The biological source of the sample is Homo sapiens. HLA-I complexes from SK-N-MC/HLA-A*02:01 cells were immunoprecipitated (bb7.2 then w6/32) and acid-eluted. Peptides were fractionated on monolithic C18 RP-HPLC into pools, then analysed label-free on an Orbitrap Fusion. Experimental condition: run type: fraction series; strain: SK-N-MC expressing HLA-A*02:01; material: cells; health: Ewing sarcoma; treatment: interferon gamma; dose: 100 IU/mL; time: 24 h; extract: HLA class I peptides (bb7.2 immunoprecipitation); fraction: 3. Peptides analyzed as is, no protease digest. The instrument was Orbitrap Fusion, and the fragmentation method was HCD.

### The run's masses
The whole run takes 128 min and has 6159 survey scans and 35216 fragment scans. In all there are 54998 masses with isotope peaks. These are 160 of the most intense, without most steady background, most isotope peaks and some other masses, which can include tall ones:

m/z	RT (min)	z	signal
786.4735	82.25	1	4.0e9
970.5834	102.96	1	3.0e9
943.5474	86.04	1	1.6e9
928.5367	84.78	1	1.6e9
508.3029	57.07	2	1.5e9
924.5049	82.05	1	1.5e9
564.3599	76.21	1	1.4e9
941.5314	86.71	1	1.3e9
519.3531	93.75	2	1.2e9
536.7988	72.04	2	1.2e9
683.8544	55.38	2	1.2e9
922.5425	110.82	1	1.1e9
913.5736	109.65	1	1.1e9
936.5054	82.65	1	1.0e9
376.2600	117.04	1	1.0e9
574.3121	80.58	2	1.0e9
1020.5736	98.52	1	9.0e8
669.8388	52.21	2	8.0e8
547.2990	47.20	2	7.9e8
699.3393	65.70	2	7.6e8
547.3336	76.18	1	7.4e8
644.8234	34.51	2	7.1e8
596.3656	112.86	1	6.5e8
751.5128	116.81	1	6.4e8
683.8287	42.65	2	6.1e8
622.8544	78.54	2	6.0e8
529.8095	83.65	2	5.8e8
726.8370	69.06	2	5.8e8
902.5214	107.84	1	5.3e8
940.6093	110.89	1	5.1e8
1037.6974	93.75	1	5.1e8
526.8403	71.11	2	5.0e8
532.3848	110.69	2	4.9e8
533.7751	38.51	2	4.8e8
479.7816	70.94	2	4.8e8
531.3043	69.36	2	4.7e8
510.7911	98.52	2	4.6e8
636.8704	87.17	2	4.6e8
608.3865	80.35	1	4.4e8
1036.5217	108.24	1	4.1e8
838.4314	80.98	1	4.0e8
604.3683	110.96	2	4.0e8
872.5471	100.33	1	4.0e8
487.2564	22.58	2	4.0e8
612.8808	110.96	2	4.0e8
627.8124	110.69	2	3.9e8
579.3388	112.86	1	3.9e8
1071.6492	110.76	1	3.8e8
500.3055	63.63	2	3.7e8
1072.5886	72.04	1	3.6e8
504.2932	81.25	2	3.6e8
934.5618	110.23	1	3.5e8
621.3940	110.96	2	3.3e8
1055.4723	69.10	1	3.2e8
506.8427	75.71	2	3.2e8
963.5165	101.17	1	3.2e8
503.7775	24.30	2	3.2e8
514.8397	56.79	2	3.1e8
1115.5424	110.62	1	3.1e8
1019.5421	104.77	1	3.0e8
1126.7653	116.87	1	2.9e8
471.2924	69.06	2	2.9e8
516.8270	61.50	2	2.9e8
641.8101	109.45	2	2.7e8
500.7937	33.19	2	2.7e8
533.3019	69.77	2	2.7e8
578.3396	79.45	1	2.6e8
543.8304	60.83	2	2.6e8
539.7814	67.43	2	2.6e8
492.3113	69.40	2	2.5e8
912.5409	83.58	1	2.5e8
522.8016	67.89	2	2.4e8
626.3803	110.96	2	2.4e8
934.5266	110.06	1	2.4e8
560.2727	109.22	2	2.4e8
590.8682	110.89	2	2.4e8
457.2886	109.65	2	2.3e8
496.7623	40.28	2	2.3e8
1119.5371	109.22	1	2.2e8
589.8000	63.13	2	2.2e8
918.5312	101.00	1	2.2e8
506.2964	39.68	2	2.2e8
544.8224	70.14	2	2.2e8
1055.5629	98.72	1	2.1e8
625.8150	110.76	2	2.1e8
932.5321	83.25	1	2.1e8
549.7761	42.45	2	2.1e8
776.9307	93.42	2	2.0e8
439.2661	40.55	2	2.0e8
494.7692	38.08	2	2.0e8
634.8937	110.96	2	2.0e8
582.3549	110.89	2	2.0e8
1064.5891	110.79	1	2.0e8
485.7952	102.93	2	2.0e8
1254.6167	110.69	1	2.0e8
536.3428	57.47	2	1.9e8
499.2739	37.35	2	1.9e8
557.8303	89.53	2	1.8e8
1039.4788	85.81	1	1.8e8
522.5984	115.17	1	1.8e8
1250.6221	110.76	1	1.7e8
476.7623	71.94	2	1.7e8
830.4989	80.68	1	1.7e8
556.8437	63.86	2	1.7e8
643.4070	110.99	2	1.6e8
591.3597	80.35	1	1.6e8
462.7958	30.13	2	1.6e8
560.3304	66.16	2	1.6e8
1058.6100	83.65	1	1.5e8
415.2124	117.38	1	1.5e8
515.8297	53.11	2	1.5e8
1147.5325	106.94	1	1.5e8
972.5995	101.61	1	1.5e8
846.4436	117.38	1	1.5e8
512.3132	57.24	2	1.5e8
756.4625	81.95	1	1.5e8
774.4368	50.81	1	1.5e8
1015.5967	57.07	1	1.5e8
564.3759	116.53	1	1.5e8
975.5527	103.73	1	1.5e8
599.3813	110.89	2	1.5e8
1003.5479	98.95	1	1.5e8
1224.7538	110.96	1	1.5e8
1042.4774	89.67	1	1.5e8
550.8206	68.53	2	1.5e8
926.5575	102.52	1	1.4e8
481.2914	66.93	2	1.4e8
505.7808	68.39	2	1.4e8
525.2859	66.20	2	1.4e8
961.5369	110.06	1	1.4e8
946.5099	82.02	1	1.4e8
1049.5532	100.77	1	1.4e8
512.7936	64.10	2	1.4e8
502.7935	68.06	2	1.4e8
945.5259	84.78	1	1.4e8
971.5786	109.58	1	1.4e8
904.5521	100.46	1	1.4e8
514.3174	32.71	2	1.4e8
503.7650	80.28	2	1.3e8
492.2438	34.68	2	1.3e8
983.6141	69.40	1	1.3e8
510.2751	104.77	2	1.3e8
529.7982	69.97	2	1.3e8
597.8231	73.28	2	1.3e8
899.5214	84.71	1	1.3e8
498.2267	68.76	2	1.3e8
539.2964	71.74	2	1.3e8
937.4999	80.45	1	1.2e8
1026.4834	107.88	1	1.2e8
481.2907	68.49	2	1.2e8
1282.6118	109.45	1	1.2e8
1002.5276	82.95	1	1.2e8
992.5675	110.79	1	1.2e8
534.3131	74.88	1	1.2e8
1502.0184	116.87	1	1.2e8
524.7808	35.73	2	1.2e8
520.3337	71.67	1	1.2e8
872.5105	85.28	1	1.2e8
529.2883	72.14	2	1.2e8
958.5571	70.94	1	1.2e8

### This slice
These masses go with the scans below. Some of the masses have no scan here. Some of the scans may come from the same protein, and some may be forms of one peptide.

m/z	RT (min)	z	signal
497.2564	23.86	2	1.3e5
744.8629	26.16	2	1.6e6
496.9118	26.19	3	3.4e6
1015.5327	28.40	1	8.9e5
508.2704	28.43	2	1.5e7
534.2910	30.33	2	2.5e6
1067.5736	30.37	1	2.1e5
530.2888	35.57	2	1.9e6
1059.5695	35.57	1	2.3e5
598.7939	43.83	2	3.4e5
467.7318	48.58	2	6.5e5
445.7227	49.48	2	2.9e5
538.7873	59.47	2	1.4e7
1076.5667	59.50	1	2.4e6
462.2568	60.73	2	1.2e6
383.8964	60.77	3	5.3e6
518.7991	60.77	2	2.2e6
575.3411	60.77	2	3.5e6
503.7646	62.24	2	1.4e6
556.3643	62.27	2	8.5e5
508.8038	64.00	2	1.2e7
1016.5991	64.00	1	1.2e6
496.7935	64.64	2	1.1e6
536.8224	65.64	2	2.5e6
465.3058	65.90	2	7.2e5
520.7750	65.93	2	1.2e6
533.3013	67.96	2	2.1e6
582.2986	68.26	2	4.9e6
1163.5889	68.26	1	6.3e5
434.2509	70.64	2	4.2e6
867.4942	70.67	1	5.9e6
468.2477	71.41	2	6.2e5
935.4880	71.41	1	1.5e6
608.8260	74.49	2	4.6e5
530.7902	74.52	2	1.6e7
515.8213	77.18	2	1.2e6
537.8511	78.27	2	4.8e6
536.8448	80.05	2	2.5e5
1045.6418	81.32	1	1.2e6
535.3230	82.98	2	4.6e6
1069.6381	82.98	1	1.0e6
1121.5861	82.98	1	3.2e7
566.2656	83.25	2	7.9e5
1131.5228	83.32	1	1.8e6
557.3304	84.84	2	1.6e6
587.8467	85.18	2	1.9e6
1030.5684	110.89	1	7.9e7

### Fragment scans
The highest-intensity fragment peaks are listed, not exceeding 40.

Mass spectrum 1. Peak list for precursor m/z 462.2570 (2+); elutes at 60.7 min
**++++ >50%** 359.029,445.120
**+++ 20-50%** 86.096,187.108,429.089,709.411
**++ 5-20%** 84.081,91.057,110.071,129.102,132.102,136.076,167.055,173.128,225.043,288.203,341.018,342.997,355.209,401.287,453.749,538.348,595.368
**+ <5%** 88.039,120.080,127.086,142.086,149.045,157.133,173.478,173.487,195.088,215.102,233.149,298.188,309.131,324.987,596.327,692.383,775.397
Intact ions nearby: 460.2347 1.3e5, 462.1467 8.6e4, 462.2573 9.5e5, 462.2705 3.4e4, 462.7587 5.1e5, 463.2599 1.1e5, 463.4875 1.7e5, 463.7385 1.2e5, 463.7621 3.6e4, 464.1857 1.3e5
Assigned peaks:
132.102	y1
288.203	y2
401.287	y3
538.348	y4
595.368	y5
298.188	y5²⁺
709.411	y6
355.209	y6²⁺
215.102	b2
692.383	y6-NH3
88.039	a1
187.108	a2
309.131	internal NGH
86.096	imm. L/I
110.071	imm. H
First choice: DVNGHIRL
Posterior probability: 99%
Source protein: Serine/threonine-protein kinase MRCK beta (CDC42BPB, Q9Y5S2) (or a close relative)

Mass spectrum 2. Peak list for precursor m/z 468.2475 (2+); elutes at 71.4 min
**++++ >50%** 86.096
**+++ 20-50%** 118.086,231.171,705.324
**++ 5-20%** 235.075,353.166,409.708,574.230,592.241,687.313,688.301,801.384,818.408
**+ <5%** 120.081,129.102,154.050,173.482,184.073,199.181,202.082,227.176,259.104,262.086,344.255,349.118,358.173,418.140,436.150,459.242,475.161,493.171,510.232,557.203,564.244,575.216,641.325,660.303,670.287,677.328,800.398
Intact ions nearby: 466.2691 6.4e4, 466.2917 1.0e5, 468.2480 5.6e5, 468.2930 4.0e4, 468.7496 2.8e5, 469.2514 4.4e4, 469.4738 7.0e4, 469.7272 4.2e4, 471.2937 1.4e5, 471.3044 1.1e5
Assigned peaks:
118.086	y1
231.171	y2
344.255	y3
235.075	b2
349.118	b3
436.150	b4
493.171	b5
592.241	b6
705.324	b7
818.408	b8
418.140	b4-H2O
475.161	b5-H2O
574.230	b6-H2O
575.216	b6-NH3
641.325	b7-CH4SO
687.313	b7-H2O
688.301	b7-NH3
800.398	b8-H2O
801.384	b8-NH3
564.244	a6
677.328	a7
459.242	precursor-H2O²⁺
184.073	internal NS-H2O
199.181	internal LL-CO
202.082	internal NS
227.176	internal LL
259.104	internal NSG
262.086	internal M(+15.99)N
358.173	internal NSGV
86.096	imm. L/I
First choice: SM(+15.99)NSGVLLV
Posterior probability: 99%
Source protein: Fibroblast growth factor receptor 1 (FGFR1, P11362)

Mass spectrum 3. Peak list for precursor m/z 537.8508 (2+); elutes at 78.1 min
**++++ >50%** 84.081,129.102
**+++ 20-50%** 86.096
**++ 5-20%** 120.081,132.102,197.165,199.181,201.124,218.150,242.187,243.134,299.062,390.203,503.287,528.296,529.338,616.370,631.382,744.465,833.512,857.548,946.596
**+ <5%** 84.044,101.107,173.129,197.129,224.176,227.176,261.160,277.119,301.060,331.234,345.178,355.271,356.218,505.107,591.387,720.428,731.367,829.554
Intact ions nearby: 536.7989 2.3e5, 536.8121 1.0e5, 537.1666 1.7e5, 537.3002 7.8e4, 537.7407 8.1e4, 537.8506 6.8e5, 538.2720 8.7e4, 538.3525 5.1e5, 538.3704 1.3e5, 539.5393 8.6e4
Assigned peaks:
218.150	y2
331.234	y3
591.387	y5
720.428	y6
833.512	y7
946.596	y8
242.187	b2
355.271	b3
631.382	b5
744.465	b6
857.548	b7
201.124	y2-NH3
224.176	b2-H2O
101.107	a1
829.554	a7
529.338	precursor-NH3²⁺
356.218	internal LIE
390.203	internal IEF
503.287	internal LIEF
84.044	imm. E-H2O
84.081	imm. K-NH3
86.096	imm. L/I
120.081	imm. F
First choice: KLIEFLLKA
Posterior probability: 99%
Source protein: Serine/threonine-protein phosphatase 6 regulatory subunit 3 (PPP6R3, Q5H9R7)

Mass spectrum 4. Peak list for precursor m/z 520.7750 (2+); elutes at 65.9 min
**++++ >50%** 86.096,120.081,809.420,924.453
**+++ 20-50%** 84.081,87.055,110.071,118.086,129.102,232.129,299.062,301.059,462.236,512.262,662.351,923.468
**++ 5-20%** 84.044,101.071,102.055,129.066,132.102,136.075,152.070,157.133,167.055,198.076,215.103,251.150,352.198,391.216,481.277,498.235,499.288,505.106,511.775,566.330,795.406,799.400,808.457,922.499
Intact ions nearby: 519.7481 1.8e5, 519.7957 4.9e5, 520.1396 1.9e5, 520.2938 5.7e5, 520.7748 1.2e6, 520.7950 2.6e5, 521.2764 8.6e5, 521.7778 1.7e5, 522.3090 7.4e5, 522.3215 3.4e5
Assigned peaks:
118.086	y1
232.129	y2
799.400	y6
129.066	b2
499.288	b5
662.351	b6
809.420	b7
923.468	b8
462.236	b8²⁺
215.103	y2-NH3
481.277	b5-H2O
101.071	a2
511.775	precursor-H2O²⁺
512.262	precursor-NH3²⁺
84.044	imm. E-H2O
84.081	imm. K-NH3
86.096	imm. L/I
87.055	imm. N
102.055	imm. E
120.081	imm. F
136.075	imm. Y
First choice: AGIKEYFNV
Posterior probability: 99%
Source protein: Mortality factor 4-like protein 1 (MORF4L1, Q9UBU8) (or a close relative)

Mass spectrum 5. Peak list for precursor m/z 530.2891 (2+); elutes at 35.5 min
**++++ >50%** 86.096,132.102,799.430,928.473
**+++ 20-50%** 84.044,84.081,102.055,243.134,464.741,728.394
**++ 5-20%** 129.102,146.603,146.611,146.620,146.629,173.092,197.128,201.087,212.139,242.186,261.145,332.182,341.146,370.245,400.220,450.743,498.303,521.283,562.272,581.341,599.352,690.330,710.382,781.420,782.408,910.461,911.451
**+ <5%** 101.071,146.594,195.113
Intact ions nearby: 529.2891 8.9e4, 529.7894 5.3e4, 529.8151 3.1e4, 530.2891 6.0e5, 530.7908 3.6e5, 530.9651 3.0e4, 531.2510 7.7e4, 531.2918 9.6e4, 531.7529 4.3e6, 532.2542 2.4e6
Assigned peaks:
132.102	y1
261.145	y2
332.182	y3
562.272	y5
690.330	y6
242.186	b2
370.245	b3
498.303	b4
599.352	b5
728.394	b6
799.430	b7
400.220	b7²⁺
928.473	b8
464.741	b8²⁺
243.134	y2-H2O
581.341	b5-H2O
710.382	b6-H2O
781.420	b7-H2O
782.408	b7-NH3
910.461	b8-H2O
911.451	b8-NH3
521.283	precursor-H2O²⁺
173.092	internal EA-CO
201.087	internal EA
84.044	imm. E-H2O
84.081	imm. K-NH3
86.096	imm. L/I
101.071	imm. Q
102.055	imm. E
First choice: KLQQTEAEL
Posterior probability: 99%
Source protein: Valine--tRNA ligase (VARS1, P26640)

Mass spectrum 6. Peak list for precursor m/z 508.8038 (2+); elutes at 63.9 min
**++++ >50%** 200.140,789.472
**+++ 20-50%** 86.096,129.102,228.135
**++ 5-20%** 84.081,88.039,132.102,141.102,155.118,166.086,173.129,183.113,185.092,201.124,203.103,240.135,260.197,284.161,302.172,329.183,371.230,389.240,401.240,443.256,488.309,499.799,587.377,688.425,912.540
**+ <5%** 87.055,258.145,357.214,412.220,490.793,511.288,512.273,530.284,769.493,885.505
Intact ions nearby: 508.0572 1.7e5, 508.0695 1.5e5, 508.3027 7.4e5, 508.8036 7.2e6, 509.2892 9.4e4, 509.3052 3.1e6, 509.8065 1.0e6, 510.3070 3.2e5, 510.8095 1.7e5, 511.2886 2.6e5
Assigned peaks:
132.102	y1
260.197	y2
389.240	y3
488.309	y4
587.377	y5
688.425	y6
789.472	y7
228.135	b2
329.183	b3
885.505	b8
443.256	b8²⁺
371.230	y3-H2O
412.220	b4-H2O
511.288	b5-H2O
512.273	b5-NH3
87.055	a1
200.140	a2
499.799	precursor-H2O²⁺
173.129	internal TV-CO
183.113	internal TV-H2O
185.092	internal TT-H2O
201.124	internal TV
203.103	internal TT
240.135	internal EK-H2O
258.145	internal EK
284.161	internal TTV-H2O
302.172	internal TTV
357.214	internal VEK
401.240	internal TTVV
84.081	imm. K-NH3
86.096	imm. L/I
First choice: NITTVVEKL
Posterior probability: 99%
Source protein: Exocyst complex component 6 (EXOC6, Q8TAG9)

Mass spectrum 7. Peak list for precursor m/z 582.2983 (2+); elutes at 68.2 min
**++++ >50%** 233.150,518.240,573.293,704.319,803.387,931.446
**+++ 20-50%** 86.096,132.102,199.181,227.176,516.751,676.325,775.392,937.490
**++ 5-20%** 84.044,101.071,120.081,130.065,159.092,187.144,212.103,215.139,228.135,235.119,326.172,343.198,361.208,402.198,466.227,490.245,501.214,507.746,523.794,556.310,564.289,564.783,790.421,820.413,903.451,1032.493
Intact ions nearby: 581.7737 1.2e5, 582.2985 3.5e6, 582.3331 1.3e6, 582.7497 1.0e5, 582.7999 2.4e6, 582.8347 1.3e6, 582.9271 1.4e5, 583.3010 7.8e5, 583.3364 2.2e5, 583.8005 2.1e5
Assigned peaks:
132.102	y1
233.150	y2
361.208	y3
775.392	y6
518.240	b4
704.319	b5
803.387	b6
402.198	b6²⁺
931.446	b7
466.227	b7²⁺
1032.493	b8
516.751	b8²⁺
215.139	y2-H2O
343.198	y3-H2O
501.214	b4-NH3
507.746	b8-H2O²⁺
490.245	a4
676.325	a5
903.451	a7
573.293	precursor-H2O²⁺
228.135	internal VQ
84.044	imm. E-H2O
86.096	imm. L/I
101.071	imm. Q
159.092	imm. W
First choice: RTMEWVQTI
Posterior probability: 99%
Source protein: Serine/threonine-protein kinase MRCK beta (CDC42BPB, Q9Y5S2)

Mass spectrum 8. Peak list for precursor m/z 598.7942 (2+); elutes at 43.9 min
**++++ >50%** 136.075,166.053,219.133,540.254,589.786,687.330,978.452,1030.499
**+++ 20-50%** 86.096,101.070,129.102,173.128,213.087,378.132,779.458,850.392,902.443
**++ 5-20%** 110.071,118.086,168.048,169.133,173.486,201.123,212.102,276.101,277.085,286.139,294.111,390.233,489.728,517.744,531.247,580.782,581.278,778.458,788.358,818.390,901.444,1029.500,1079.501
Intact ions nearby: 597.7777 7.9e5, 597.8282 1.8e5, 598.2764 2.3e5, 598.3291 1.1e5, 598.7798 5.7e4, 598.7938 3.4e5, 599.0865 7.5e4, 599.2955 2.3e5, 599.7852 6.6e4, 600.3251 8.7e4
Assigned peaks:
118.086	y1
219.133	y2
687.330	b7
850.392	b8
978.452	b9
489.728	b9²⁺
1079.501	b10
540.254	b10²⁺
201.123	y2-H2O
531.247	b10-H2O²⁺
589.786	precursor-H2O²⁺
286.139	internal GID
86.096	imm. L/I
101.070	imm. Q
136.075	imm. Y
First choice: KGIDASDYQTV
Posterior probability: 90%
Source protein: Prolyl endopeptidase (PREP, P48147)

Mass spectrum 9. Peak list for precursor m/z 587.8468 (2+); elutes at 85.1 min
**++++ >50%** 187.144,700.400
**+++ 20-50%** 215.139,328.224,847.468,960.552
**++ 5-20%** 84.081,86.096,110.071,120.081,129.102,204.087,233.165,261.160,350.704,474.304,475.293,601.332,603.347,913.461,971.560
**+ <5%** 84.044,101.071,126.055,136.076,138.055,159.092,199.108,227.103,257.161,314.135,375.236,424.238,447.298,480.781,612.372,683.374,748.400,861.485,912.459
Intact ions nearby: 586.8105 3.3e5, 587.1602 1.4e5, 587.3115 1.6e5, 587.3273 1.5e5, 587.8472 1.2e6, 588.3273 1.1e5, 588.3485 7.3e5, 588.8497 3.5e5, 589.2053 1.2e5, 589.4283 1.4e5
Assigned peaks:
474.304	y4
603.347	y5
700.400	y6
350.704	y6²⁺
847.468	y7
424.238	y7²⁺
960.552	y8
480.781	y8²⁺
215.139	b2
328.224	b3
475.293	b4
257.161	y2-NH3
683.374	b6-H2O
187.144	a2
447.298	a4
199.108	internal PE-CO
227.103	internal PE
233.165	internal LF-CO
261.160	internal LF
314.135	internal PES
84.044	imm. E-H2O
86.096	imm. L/I
120.081	imm. F
First choice: TLLFPESIRV
Posterior probability: 99%
Source protein: TBC1 domain family member 9B (TBC1D9B, Q66K14)

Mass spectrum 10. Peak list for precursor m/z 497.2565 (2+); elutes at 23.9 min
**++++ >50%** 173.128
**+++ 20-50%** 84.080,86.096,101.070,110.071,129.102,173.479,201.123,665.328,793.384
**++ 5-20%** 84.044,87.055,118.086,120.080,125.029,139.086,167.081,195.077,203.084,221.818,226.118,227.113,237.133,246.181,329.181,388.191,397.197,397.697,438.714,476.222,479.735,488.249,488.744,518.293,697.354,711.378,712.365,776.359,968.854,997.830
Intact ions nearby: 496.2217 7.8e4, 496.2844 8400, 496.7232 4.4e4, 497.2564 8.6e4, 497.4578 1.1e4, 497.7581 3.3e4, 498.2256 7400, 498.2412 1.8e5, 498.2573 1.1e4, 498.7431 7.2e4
Assigned peaks:
118.086	y1
246.181	y2
518.293	y5
665.328	y6
793.384	y7
397.197	y7²⁺
201.123	b2
329.181	b3
438.714	b8²⁺
776.359	y7-NH3
388.191	y7-H2O²⁺
173.128	a2
488.249	precursor-H2O²⁺
488.744	precursor-NH3²⁺
84.044	imm. Q-NH3
84.080	imm. K-NH3
86.096	imm. L/I
87.055	imm. N
101.070	imm. Q
First choice: SLQM(+15.99)GTNKV
Posterior probability: 99%
Source protein: Calponin-3 (CNN3, Q15417)

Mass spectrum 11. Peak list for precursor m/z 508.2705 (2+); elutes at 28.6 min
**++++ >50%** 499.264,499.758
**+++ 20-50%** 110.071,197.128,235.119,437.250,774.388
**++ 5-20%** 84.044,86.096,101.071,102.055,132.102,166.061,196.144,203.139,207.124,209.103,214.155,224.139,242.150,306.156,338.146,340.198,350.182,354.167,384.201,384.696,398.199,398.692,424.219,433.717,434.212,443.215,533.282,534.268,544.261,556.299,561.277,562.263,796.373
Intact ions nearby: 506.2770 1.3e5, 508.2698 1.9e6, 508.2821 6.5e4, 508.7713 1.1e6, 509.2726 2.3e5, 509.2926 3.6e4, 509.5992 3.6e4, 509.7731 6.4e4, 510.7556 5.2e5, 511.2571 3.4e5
Assigned peaks:
132.102	y1
203.139	y2
340.198	y3
437.250	y4
774.388	y7
242.150	b2
224.139	b2-H2O
424.219	b4-H2O
561.277	b5-H2O
562.263	b5-NH3
796.373	b7-NH3
398.199	b7-H2O²⁺
398.692	b7-NH3²⁺
433.717	b8-H2O²⁺
434.212	b8-NH3²⁺
101.071	a1
214.155	a2
499.264	precursor-H2O²⁺
499.758	precursor-NH3²⁺
207.124	internal HP-CO
209.103	internal HA
235.119	internal HP
306.156	internal PHA
338.146	internal AEH
443.215	internal HPHA
84.044	imm. E-H2O
86.096	imm. L/I
102.055	imm. E
110.071	imm. H
First choice: QLAEHPHAL
Posterior probability: 99%
Source protein: 3'-5' exoribonuclease HELZ2 (HELZ2, Q9BYK8)

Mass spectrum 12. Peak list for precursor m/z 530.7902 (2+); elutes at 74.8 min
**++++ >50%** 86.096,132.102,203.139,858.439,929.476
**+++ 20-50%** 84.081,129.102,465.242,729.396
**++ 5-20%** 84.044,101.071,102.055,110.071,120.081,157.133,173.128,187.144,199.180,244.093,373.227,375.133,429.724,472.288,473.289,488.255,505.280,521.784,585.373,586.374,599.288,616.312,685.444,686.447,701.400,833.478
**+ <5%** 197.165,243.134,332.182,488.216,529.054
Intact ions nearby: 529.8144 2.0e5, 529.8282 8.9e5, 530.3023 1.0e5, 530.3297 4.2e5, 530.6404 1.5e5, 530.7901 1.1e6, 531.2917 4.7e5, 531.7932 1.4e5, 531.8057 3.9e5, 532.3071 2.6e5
Assigned peaks:
132.102	y1
203.139	y2
332.182	y3
373.227	b3
488.255	b4
616.312	b5
729.396	b6
858.439	b7
429.724	b7²⁺
929.476	b8
465.242	b8²⁺
599.288	b5-NH3
701.400	a6
521.784	precursor-H2O²⁺
243.134	internal LE
244.093	internal DQ
375.133	internal MDQ
488.216	internal LMDQ
84.044	imm. E-H2O
84.081	imm. K-NH3
86.096	imm. L/I
101.071	imm. Q
102.055	imm. E
First choice: KLMDQLEAL
Posterior probability: 99%
Source protein: Vacuolar protein sorting-associated protein VTA1 homolog (VTA1, Q9NP79)

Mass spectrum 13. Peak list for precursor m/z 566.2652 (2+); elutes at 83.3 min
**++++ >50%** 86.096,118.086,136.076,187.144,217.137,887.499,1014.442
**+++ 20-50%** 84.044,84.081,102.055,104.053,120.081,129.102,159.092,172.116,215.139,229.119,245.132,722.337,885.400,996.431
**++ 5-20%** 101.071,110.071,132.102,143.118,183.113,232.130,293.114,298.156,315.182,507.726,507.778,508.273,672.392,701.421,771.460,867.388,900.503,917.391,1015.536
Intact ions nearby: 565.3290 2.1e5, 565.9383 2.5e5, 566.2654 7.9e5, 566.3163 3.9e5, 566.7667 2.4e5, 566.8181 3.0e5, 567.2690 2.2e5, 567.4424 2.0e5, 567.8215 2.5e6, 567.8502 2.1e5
Assigned peaks:
118.086	y1
917.391	y8
215.139	b2
722.337	b7
885.400	b8
1014.442	b9
229.119	y2-H2O
867.388	b8-H2O
996.431	b9-H2O
187.144	a2
293.114	internal YE
84.044	imm. E-H2O
86.096	imm. L/I
102.055	imm. E
120.081	imm. F
136.076	imm. Y
First choice: TLFSASDYEV
Posterior probability: 90%
Source protein: Mortality factor 4-like protein 1 (MORF4L1, Q9UBU8)
Probably co-isolated: MLWKLVENV, 2+, precursor 566.32. Ions: y2 232.130, b2 245.132, b5 672.392, y6 701.421, b6 771.460, y7 887.499, b7 900.503

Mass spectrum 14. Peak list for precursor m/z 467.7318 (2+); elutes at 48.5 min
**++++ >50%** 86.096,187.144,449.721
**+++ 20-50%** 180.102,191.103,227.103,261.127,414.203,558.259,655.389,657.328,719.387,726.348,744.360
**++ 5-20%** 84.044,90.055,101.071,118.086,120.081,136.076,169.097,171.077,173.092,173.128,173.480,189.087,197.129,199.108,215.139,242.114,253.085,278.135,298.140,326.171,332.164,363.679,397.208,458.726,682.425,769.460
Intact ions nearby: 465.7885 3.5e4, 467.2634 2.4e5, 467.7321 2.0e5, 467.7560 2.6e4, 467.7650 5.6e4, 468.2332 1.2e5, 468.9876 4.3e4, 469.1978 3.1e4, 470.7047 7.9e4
Assigned peaks:
90.055	y1
191.103	y2
278.135	y3
261.127	b2
332.164	b3
558.259	b5
657.328	b6
744.360	b7
173.092	y2-H2O
197.129	b2-CH4SO
726.348	b7-H2O
458.726	precursor-H2O²⁺
298.140	internal APE
326.171	internal PEV
397.208	internal APEV
84.044	imm. E-H2O
86.096	imm. L/I
First choice: LM(+15.99)APEVSTA
Posterior probability: 99%
Source protein: Serine/threonine-protein kinase PINK1, mitochondrial (PINK1, Q9BXM7)

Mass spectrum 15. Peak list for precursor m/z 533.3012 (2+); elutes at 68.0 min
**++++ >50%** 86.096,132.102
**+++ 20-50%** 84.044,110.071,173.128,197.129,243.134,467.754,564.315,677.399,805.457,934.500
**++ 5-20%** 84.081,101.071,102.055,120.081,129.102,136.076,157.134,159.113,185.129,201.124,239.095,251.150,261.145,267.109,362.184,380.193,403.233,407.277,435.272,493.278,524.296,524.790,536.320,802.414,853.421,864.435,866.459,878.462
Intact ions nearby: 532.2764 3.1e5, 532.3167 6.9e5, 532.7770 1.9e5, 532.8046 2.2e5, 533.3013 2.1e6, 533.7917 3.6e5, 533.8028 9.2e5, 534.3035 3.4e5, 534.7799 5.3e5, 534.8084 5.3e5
Assigned peaks:
132.102	y1
261.145	y2
185.129	b2
435.272	b4
564.315	b5
677.399	b6
805.457	b7
403.233	b7²⁺
934.500	b8
467.754	b8²⁺
243.134	y2-H2O
157.134	a2
407.277	a4
536.320	a5
524.296	precursor-H2O²⁺
524.790	precursor-NH3²⁺
251.150	internal LH
267.109	internal HE
362.184	internal LHE-H2O
380.193	internal LHE
493.278	internal LLHE
84.044	imm. E-H2O
86.096	imm. L/I
101.071	imm. Q
102.055	imm. E
110.071	imm. H
First choice: ALLHEIQEI
Posterior probability: 99%
Source protein: Transmembrane and coiled-coil domains protein 1 (TMCC1, O94876)

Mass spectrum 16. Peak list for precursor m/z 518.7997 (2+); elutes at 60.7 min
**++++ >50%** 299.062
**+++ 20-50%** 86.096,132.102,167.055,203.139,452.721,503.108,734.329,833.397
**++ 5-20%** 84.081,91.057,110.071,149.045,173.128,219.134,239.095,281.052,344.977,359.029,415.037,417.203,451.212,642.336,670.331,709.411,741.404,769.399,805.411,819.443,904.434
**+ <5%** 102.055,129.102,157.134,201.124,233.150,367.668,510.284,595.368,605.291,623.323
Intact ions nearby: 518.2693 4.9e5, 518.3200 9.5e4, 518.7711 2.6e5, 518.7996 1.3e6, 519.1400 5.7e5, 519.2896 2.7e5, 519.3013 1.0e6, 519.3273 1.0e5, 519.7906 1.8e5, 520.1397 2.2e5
Against scan 1, this peptide measures about 113.09 Da heavier. Recurring here: that scan's y1, y5 and y6.
Assigned peaks:
132.102	y1
595.368	y5
709.411	y6
201.124	a2
510.284	precursor-NH3²⁺
86.096	imm. L/I
110.071	imm. H
First choice: LDVNGHIRL
Posterior probability: 90%
Source protein: Serine/threonine-protein kinase MRCK beta (CDC42BPB, Q9Y5S2) (or a close relative)
Probably co-isolated: RM(+15.99)FPGEVAL, 2+, precursor 518.27. Ions: y2 203.139, b3 451.212, b5 605.291, b6 734.329, b7 833.397, b8 904.434

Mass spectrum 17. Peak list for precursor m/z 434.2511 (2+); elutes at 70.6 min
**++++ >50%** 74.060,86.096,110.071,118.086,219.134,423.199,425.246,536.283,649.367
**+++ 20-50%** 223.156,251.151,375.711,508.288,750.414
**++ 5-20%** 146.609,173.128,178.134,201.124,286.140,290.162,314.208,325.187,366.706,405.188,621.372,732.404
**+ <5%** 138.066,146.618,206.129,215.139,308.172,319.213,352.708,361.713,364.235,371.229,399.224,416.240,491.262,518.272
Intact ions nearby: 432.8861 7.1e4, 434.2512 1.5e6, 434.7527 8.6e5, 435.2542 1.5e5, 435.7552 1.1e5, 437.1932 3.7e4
Assigned peaks:
118.086	y1
219.134	y2
251.151	b2
308.172	b3
423.199	b4
536.283	b5
649.367	b6
325.187	b6²⁺
750.414	b7
375.711	b7²⁺
201.124	y2-H2O
314.208	y3-H2O
290.162	b3-H2O
405.188	b4-H2O
518.272	b5-H2O
732.404	b7-H2O
366.706	b7-H2O²⁺
223.156	a2
508.288	a5
621.372	a6
425.246	precursor-H2O²⁺
215.139	internal LT
286.140	internal LGD
399.224	internal LGDI
74.060	imm. T
86.096	imm. L/I
110.071	imm. H
First choice: HLGDILTV
Posterior probability: 99%
Source protein: Phosphatidylinositol 3-kinase regulatory subunit alpha (PIK3R1, P27986)

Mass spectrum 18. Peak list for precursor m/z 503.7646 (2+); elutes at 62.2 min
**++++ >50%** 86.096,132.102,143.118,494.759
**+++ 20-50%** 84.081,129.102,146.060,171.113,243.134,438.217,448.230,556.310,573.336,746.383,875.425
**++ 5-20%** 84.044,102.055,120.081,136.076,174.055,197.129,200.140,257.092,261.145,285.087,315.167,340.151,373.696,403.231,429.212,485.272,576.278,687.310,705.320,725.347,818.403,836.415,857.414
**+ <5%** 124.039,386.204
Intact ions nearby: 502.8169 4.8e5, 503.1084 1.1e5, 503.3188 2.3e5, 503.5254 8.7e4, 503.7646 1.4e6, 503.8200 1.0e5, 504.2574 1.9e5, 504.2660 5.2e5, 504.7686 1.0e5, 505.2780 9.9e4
Assigned peaks:
132.102	y1
261.145	y2
836.415	y7
171.113	b2
485.272	b5
746.383	b7
373.696	b7²⁺
875.425	b8
438.217	b8²⁺
243.134	y2-H2O
818.403	y7-H2O
857.414	b8-H2O
429.212	b8-H2O²⁺
143.118	a2
494.759	precursor-H2O²⁺
200.140	internal AK
315.167	internal AKD
84.044	imm. E-H2O
84.081	imm. K-NH3
86.096	imm. L/I
102.055	imm. E
120.081	imm. F
First choice: AVAKDNFEI
Posterior probability: 80%
Source protein: Inward rectifier potassium channel 16 (KCNJ16, Q9NPI9), if the peptide is right

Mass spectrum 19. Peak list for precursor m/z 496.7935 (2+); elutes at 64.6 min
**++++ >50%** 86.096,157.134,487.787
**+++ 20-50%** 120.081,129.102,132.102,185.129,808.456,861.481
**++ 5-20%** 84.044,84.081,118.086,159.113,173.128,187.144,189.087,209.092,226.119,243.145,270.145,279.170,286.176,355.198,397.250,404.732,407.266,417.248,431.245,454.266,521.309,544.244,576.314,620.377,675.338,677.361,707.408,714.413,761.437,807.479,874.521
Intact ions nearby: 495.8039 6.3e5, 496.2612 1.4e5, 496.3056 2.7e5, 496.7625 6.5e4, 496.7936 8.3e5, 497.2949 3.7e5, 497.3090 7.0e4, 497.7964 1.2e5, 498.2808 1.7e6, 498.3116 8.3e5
Assigned peaks:
132.102	y1
279.170	y2
407.266	y3
521.309	y4
620.377	y5
707.408	y6
808.456	y7
404.732	y7²⁺
185.129	b2
286.176	b3
714.413	b7
861.481	b8
431.245	b8²⁺
355.198	b4-H2O
454.266	b5-H2O
157.134	a2
487.787	precursor-H2O²⁺
189.087	internal TS
243.145	internal NK
84.081	imm. K-NH3
86.096	imm. L/I
120.081	imm. F
First choice: ALTSVNKFL
Posterior probability: 99%
Source protein: Golgi-specific brefeldin A-resistance guanine nucleotide exchange factor 1 (GBF1, Q92538)

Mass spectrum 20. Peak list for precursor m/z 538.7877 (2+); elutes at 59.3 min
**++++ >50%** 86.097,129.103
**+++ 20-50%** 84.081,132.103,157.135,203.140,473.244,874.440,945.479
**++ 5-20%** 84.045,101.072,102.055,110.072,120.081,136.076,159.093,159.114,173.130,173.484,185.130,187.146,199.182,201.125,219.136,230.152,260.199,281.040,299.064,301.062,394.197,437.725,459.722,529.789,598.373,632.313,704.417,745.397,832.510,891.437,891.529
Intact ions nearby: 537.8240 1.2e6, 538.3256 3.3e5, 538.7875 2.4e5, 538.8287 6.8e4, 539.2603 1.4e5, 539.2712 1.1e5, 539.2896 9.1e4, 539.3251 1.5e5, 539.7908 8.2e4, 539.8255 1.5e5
Compared with scan 12, this peptide measures about 15.99 Da heavier. Shared peaks include that scan's y1 and y2. Moved by the same mass, divided by the ion's charge: scan 12's b5 to 632.313, b6 to 745.397, b7 to 874.440, b7²⁺ to 437.725, b8 to 945.479.
Assigned peaks:
132.103	y1
203.140	y2
632.313	b5
745.397	b6
874.440	b7
437.725	b7²⁺
945.479	b8
473.244	b8²⁺
185.130	y2-H2O
529.789	precursor-H2O²⁺
84.045	imm. E-H2O
84.081	imm. K-NH3
86.097	imm. L/I
101.072	imm. Q
102.055	imm. E
First choice: KLM(+15.99)DQLEAL
Posterior probability: 99%
Source protein: Vacuolar protein sorting-associated protein VTA1 homolog (VTA1, Q9NP79)

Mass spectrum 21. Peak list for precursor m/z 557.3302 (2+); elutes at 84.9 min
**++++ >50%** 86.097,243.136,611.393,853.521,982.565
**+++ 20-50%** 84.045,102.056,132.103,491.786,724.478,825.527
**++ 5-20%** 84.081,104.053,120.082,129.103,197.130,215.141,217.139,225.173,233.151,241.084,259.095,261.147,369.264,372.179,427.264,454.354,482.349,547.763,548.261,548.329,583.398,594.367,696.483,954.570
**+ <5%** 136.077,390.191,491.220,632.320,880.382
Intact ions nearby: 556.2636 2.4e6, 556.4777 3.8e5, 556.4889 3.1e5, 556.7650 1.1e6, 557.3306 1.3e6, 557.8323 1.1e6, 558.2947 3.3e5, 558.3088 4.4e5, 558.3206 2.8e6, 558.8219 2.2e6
Assigned peaks:
132.103	y1
261.147	y2
390.191	y3
632.320	y5
369.264	b3
482.349	b4
611.393	b5
724.478	b6
853.521	b7
427.264	b7²⁺
982.565	b8
491.786	b8²⁺
243.136	y2-H2O
372.179	y3-H2O
594.367	b5-NH3
454.354	a4
583.398	a5
696.483	a6
825.527	a7
954.570	a8
548.329	precursor-H2O²⁺
241.084	internal EE-H2O
259.095	internal EE
84.045	imm. E-H2O
86.097	imm. L/I
102.056	imm. E
First choice: RLVIELEEL
Posterior probability: 99%
Source protein: Protein CMSS1 (CMSS1, Q9BQ75)

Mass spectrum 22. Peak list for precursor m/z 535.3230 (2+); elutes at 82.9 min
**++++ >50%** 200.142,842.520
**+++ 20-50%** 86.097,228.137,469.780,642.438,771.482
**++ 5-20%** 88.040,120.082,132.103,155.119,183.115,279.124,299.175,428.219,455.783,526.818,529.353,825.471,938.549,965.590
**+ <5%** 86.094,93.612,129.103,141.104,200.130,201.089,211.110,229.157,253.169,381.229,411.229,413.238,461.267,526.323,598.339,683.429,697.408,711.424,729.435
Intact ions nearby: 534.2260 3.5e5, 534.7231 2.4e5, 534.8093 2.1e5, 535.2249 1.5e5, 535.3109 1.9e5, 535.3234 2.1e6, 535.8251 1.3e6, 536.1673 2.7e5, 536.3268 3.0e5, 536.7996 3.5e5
Assigned peaks:
132.103	y1
529.353	y4
642.438	y5
771.482	y6
842.520	y7
228.137	b2
299.175	b3
428.219	b4
697.408	b6
825.471	b7
413.238	b7²⁺
938.549	b8
469.780	b8²⁺
211.110	b2-NH3
461.267	b8-NH3²⁺
200.142	a2
526.323	precursor-H2O²⁺
526.818	precursor-NH3²⁺
201.089	internal AE
86.097	imm. L/I
First choice: NLAELRQLL
Posterior probability: 99%
Source protein: Phosphatidylinositol 3-kinase regulatory subunit alpha (PIK3R1, P27986)

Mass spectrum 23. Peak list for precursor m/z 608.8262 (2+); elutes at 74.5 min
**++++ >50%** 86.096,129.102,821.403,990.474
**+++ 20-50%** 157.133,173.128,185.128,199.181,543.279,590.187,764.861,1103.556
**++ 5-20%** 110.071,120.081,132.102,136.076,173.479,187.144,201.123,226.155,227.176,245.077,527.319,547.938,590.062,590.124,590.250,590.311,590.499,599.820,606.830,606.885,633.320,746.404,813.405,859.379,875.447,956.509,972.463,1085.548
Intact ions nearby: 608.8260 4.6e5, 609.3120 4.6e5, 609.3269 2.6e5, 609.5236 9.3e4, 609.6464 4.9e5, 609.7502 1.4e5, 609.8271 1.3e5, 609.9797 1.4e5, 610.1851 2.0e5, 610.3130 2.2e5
Assigned peaks:
132.102	y1
633.320	y5
746.404	y6
875.447	y7
990.474	y8
1103.556	y9
227.176	b2
956.509	b8
1085.548	b9
543.279	b9²⁺
972.463	y8-H2O
199.181	a2
599.820	precursor-H2O²⁺
245.077	internal DE
86.096	imm. L/I
First choice: LLDELRDTEL
Posterior probability: 99%
Source protein: Protein Jumonji (JARID2, Q92833)

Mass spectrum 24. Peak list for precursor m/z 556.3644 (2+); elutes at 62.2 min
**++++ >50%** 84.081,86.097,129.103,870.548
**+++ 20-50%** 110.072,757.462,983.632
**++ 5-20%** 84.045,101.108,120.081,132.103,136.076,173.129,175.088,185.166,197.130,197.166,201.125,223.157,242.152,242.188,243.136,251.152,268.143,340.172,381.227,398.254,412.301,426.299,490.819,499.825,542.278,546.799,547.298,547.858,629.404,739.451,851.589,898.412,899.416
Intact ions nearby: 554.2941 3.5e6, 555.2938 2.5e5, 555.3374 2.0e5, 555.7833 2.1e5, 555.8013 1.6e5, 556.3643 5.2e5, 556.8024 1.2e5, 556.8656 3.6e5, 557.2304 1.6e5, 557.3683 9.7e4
Assigned peaks:
132.103	y1
629.404	y5
757.462	y6
870.548	y7
983.632	y8
242.188	b2
851.589	b7
426.299	b7²⁺
490.819	b8²⁺
243.136	y2-H2O
739.451	y6-H2O
101.108	a1
547.858	precursor-NH3²⁺
242.152	internal IQ
398.254	internal IQR
84.045	imm. E-H2O
84.081	imm. K-NH3
86.097	imm. L/I
First choice: KIIQRLVEI
Posterior probability: 99%
Source protein: Serine/threonine-protein phosphatase 6 regulatory subunit 3 (PPP6R3, Q5H9R7)

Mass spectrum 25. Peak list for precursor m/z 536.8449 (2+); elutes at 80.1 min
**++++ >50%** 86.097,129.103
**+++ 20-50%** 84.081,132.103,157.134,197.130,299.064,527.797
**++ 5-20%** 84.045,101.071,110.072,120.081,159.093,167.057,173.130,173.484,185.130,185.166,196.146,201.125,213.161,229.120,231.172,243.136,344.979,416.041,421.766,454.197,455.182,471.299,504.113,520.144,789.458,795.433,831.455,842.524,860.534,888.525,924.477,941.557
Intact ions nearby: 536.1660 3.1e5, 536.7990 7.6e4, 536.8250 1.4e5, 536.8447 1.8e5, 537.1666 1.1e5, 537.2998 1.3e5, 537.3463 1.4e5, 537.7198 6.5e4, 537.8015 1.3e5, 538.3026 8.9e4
Assigned peaks:
132.103	y1
231.172	y2
860.534	y7
213.161	b2
842.524	b7
421.766	b7²⁺
471.299	b8²⁺
185.166	a2
84.045	imm. Q-NH3
84.081	imm. K-NH3
86.097	imm. L/I
101.071	imm. Q
First choice: VLM(+15.99)KILQVL
Posterior probability: 90%
Source protein: Golgi-specific brefeldin A-resistance guanine nucleotide exchange factor 1 (GBF1, Q92538)

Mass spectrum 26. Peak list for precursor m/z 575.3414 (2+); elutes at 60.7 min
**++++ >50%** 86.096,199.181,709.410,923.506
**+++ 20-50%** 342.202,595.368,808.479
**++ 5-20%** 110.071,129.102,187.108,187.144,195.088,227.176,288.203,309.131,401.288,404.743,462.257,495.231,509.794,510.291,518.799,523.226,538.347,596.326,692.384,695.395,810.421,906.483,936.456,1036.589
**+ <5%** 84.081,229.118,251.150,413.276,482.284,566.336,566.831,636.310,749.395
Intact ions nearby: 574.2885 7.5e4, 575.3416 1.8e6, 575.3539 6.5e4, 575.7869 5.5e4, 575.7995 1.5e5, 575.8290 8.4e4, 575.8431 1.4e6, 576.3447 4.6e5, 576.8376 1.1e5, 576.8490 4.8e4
Against scan 1, the neutral mass is about 226.17 Da heavier. Shared peaks include that scan's y2, y3, y4, y5 and y6.
Assigned peaks:
288.203	y2
401.288	y3
538.347	y4
595.368	y5
709.410	y6
808.479	y7
404.743	y7²⁺
923.506	y8
462.257	y8²⁺
1036.589	y9
518.799	y9²⁺
227.176	b2
342.202	b3
749.395	b7
509.794	b9²⁺
692.384	y6-NH3
906.483	y8-NH3
510.291	y9-NH3²⁺
199.181	a2
566.336	precursor-H2O²⁺
566.831	precursor-NH3²⁺
195.088	internal GH
229.118	internal LD
251.150	internal HI
309.131	internal NGH
86.096	imm. L/I
110.071	imm. H
First choice: LLDVNGHIRL
Posterior probability: 99%
Source protein: Serine/threonine-protein kinase MRCK beta (CDC42BPB, Q9Y5S2) (or a close relative)

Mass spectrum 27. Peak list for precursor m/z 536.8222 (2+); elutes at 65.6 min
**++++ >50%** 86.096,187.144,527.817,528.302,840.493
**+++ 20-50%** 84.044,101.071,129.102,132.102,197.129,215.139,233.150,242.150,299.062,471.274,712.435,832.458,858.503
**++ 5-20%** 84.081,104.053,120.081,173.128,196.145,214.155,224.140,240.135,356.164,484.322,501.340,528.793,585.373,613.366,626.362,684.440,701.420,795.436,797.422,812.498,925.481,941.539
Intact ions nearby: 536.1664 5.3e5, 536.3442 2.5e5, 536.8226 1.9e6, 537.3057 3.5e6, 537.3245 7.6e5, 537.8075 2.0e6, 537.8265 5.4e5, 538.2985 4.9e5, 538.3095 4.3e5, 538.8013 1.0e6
Assigned peaks:
132.102	y1
233.150	y2
858.503	y7
215.139	b2
484.322	b4
613.366	b5
712.435	b6
840.493	b7
941.539	b8
471.274	b8²⁺
197.129	b2-H2O
187.144	a2
585.373	a5
684.440	a6
812.498	a7
527.817	precursor-H2O²⁺
84.044	imm. E-H2O
86.096	imm. L/I
101.071	imm. Q
First choice: TLLREVQTL
Posterior probability: 99%
Source protein: Fanconi anemia core complex-associated protein 100 (FAAP100, Q0VG06)

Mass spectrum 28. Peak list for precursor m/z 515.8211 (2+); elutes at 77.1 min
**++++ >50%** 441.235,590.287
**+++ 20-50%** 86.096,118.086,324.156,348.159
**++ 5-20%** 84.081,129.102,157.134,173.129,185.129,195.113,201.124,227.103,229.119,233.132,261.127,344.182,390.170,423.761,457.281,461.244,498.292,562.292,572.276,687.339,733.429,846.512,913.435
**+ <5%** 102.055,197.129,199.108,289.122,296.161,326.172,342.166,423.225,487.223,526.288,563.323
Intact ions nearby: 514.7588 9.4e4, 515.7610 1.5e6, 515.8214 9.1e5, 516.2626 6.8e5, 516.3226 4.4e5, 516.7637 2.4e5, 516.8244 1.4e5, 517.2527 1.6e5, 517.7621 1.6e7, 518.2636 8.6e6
Assigned peaks:
118.086	y1
563.323	y5
733.429	y7
846.512	y8
423.761	y8²⁺
185.129	b2
457.281	b9²⁺
157.134	a2
84.081	imm. K-NH3
86.096	imm. L/I
First choice: ALIGIKGLM(+15.99)V
Posterior probability: 90%
Source protein: Nuclear pore complex protein Nup88 (NUP88, Q99567)
Probably co-isolated: SIM(+15.99)LEPPEV, 2+, precursor 515.76. Ions: b2 201.124, y3 344.182, b3 348.159, y4 441.235, b4 461.244, b5 590.287, b6 687.339, b8 913.435

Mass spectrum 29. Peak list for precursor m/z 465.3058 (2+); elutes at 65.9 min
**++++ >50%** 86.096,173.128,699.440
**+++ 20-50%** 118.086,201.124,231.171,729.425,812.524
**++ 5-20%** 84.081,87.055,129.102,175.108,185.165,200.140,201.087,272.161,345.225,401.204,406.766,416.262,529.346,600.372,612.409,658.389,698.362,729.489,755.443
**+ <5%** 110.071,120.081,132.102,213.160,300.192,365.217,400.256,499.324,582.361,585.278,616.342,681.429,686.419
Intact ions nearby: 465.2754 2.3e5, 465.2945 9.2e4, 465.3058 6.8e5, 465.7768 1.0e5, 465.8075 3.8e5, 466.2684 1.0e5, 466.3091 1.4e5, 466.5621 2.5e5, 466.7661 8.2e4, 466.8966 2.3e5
Assigned peaks:
118.086	y1
231.171	y2
729.489	y7
201.124	b2
272.161	b3
400.256	b4
600.372	b6
699.440	b7
812.524	b8
406.766	b8²⁺
213.160	y2-H2O
582.361	b6-H2O
681.429	b7-H2O
173.128	a2
200.140	internal AK
300.192	internal SIV
84.081	imm. K-NH3
86.096	imm. L/I
First choice: SLAKSIVLV
Posterior probability: 99%
Source protein: 5-hydroxytryptamine receptor 3B (HTR3B, O95264)

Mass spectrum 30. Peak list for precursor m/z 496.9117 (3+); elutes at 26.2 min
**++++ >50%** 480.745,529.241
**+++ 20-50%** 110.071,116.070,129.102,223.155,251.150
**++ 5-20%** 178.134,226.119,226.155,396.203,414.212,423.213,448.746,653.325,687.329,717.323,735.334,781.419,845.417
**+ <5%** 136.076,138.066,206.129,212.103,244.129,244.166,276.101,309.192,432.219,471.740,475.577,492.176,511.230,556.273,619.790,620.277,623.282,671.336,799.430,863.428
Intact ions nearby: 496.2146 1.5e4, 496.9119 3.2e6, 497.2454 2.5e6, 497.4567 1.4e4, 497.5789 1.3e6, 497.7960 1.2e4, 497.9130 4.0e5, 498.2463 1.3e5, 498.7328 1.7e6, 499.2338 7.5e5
Assigned peaks:
116.070	y1
244.166	y2
735.334	y6
863.428	y7
432.219	y7²⁺
480.745	y8²⁺
619.790	y10²⁺
251.150	b2
414.212	b3
529.241	b4
623.282	b10²⁺
687.329	b11²⁺
226.155	y2-H2O
671.336	y6-CH4SO
717.323	y6-H2O
799.430	y7-CH4SO
845.417	y7-H2O
423.213	y7-H2O²⁺
448.746	y8-CH4SO²⁺
471.740	y8-H2O²⁺
396.203	b3-H2O
511.230	b4-H2O
223.155	a2
475.577	precursor-CH4SO³⁺
244.129	internal DK
276.101	internal M(+15.99)Q
492.176	internal M(+15.99)QTD
110.071	imm. H
136.076	imm. Y
First choice: HLYDPKM(+15.99)QTDKP
Posterior probability: 99%
Source protein: Calponin-3 (CNN3, Q15417)

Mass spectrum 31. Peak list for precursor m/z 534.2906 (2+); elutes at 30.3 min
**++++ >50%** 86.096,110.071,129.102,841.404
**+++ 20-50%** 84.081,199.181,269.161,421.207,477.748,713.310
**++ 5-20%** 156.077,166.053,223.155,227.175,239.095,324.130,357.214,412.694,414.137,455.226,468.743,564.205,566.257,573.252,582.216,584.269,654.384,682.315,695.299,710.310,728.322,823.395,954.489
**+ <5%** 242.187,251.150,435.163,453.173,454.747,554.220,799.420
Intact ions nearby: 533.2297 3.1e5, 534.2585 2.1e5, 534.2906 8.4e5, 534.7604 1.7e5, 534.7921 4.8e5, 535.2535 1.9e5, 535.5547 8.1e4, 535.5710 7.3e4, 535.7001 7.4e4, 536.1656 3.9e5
Assigned peaks:
269.161	y2
455.226	y4
584.269	y5
713.310	y6
841.404	y7
421.207	y7²⁺
954.489	y8
477.748	y8²⁺
227.175	b2
799.420	b7
468.743	b8²⁺
251.150	y2-H2O
566.257	y5-H2O
695.299	y6-H2O
823.395	y7-H2O
412.694	y7-NH3²⁺
199.181	a2
242.187	internal LK
324.130	internal GEH
453.173	internal EGEH
84.081	imm. K-NH3
86.096	imm. L/I
110.071	imm. H
First choice: ILKEEGEHI
Posterior probability: 99%
Source protein: Nuclear pore complex protein Nup88 (NUP88, Q99567)

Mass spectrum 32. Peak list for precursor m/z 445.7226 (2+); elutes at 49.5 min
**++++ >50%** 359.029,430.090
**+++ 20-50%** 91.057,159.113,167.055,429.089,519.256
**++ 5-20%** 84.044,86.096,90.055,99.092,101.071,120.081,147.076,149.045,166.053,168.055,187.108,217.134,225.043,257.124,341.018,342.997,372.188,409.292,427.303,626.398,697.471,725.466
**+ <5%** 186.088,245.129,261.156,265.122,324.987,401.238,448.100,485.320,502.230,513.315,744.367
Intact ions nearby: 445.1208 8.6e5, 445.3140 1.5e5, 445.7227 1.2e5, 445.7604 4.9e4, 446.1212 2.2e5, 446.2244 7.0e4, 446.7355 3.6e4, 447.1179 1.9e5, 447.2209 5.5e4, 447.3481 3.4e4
Assigned peaks:
90.055	y1
147.076	y2
519.256	y5
187.108	b2
372.188	b4
744.367	b7
257.124	y3-H2O
502.230	y5-NH3
159.113	a2
84.044	imm. Q-NH3
101.071	imm. Q
120.081	imm. F
First choice: SVGQPFQGA
Posterior probability: 95%
Source protein: Unconventional myosin-Ib (MYO1B, O43795)

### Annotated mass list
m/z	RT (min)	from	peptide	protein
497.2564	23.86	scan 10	SLQM(+15.99)GTNKV	CNN3
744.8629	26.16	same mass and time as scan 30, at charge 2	HLYDPKM(+15.99)QTDKP	CNN3
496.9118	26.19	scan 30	HLYDPKM(+15.99)QTDKP	CNN3
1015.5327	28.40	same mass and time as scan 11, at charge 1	QLAEHPHAL	HELZ2
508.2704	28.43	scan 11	QLAEHPHAL	HELZ2
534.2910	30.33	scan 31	ILKEEGEHI	NUP88
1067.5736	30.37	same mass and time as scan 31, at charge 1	ILKEEGEHI	NUP88
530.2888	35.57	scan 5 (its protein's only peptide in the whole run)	KLQQTEAEL	VARS1 (rests on one peptide)
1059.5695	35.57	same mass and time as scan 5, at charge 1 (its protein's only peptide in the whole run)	KLQQTEAEL	VARS1 (rests on one peptide)
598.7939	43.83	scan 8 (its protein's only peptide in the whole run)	KGIDASDYQTV	PREP (rests on one peptide)
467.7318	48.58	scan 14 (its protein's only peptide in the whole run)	LM(+15.99)APEVSTA	PINK1 (rests on one peptide)
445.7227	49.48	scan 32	SVGQPFQGA	MYO1B
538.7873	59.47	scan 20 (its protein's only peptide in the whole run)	KLM(+15.99)DQLEAL	VTA1 (rests on one peptide)
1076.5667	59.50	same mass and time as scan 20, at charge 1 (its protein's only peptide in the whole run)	KLM(+15.99)DQLEAL	VTA1 (rests on one peptide)
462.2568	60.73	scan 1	DVNGHIRL	CDC42BPB (or a close relative)
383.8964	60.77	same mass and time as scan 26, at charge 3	LLDVNGHIRL	CDC42BPB (or a close relative)
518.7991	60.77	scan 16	LDVNGHIRL	CDC42BPB (or a close relative)
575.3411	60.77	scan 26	LLDVNGHIRL	CDC42BPB (or a close relative)
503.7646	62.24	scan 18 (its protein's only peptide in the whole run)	AVAKDNFEI (uncertain)	KCNJ16, if the peptide is right (rests on one peptide)
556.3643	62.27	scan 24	KIIQRLVEI	PPP6R3
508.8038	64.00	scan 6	NITTVVEKL	EXOC6
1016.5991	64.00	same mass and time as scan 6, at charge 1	NITTVVEKL	EXOC6
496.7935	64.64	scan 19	ALTSVNKFL	GBF1
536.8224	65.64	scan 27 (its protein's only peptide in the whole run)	TLLREVQTL	FAAP100 (rests on one peptide)
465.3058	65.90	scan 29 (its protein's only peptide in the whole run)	SLAKSIVLV	HTR3B (rests on one peptide)
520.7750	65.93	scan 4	AGIKEYFNV	MORF4L1 (or a close relative)
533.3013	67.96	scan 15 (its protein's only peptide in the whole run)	ALLHEIQEI	TMCC1 (rests on one peptide)
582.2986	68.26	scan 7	RTMEWVQTI	CDC42BPB
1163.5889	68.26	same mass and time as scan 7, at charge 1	RTMEWVQTI	CDC42BPB
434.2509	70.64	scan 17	HLGDILTV	PIK3R1
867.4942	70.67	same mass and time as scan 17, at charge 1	HLGDILTV	PIK3R1
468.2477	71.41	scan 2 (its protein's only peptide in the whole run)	SM(+15.99)NSGVLLV	FGFR1 (rests on one peptide)
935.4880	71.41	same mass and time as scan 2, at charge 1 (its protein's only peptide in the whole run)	SM(+15.99)NSGVLLV	FGFR1 (rests on one peptide)
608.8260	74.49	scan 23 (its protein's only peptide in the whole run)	LLDELRDTEL	JARID2 (rests on one peptide)
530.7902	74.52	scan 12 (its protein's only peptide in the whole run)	KLMDQLEAL	VTA1 (rests on one peptide)
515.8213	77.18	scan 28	ALIGIKGLM(+15.99)V	NUP88
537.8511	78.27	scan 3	KLIEFLLKA	PPP6R3
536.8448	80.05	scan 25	VLM(+15.99)KILQVL	GBF1
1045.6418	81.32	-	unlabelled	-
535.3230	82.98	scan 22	NLAELRQLL	PIK3R1
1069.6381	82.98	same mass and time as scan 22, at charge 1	NLAELRQLL	PIK3R1
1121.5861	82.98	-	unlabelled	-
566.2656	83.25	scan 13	TLFSASDYEV	MORF4L1
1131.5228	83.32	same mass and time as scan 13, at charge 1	TLFSASDYEV	MORF4L1
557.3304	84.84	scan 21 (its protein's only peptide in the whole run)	RLVIELEEL	CMSS1 (rests on one peptide)
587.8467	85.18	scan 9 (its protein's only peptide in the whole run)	TLLFPESIRV	TBC1D9B (rests on one peptide)
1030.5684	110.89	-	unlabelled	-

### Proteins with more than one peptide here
- Scans 1, 7, 16 and 26: 4 peptides of Serine/threonine-protein kinase MRCK beta (CDC42BPB, Q9Y5S2). These scans cover residues 207-216 and 1490-1498 of its 1711 residues. 3 of the peptides could also come from a close relative.
- Scans 3 and 24: 2 peptides of Serine/threonine-protein phosphatase 6 regulatory subunit 3 (PPP6R3, Q5H9R7). These scans cover residues 43-51 and 190-198 of its 873 residues.
- Scans 4 and 13: 2 peptides of Mortality factor 4-like protein 1 (MORF4L1, Q9UBU8). These scans cover residues 258-266 and 343-352 of its 362 residues. 1 of the peptides could also come from a close relative.
- Scans 10 and 30: 2 peptides of Calponin-3 (CNN3, Q15417). These scans cover residues 187-198 and 244-252 of its 329 residues.
- Scans 17 and 22: 2 peptides of Phosphatidylinositol 3-kinase regulatory subunit alpha (PIK3R1, P27986). These scans cover residues 25-32 and 157-165 of its 724 residues.
- Scans 19 and 25: 2 peptides of Golgi-specific brefeldin A-resistance guanine nucleotide exchange factor 1 (GBF1, Q92538). These scans cover residues 85-93 and 132-140 of its 1860 residues.
- Scans 28 and 31: 2 peptides of Nuclear pore complex protein Nup88 (NUP88, Q99567). These scans cover residues 124-133 and 717-725 of its 741 residues.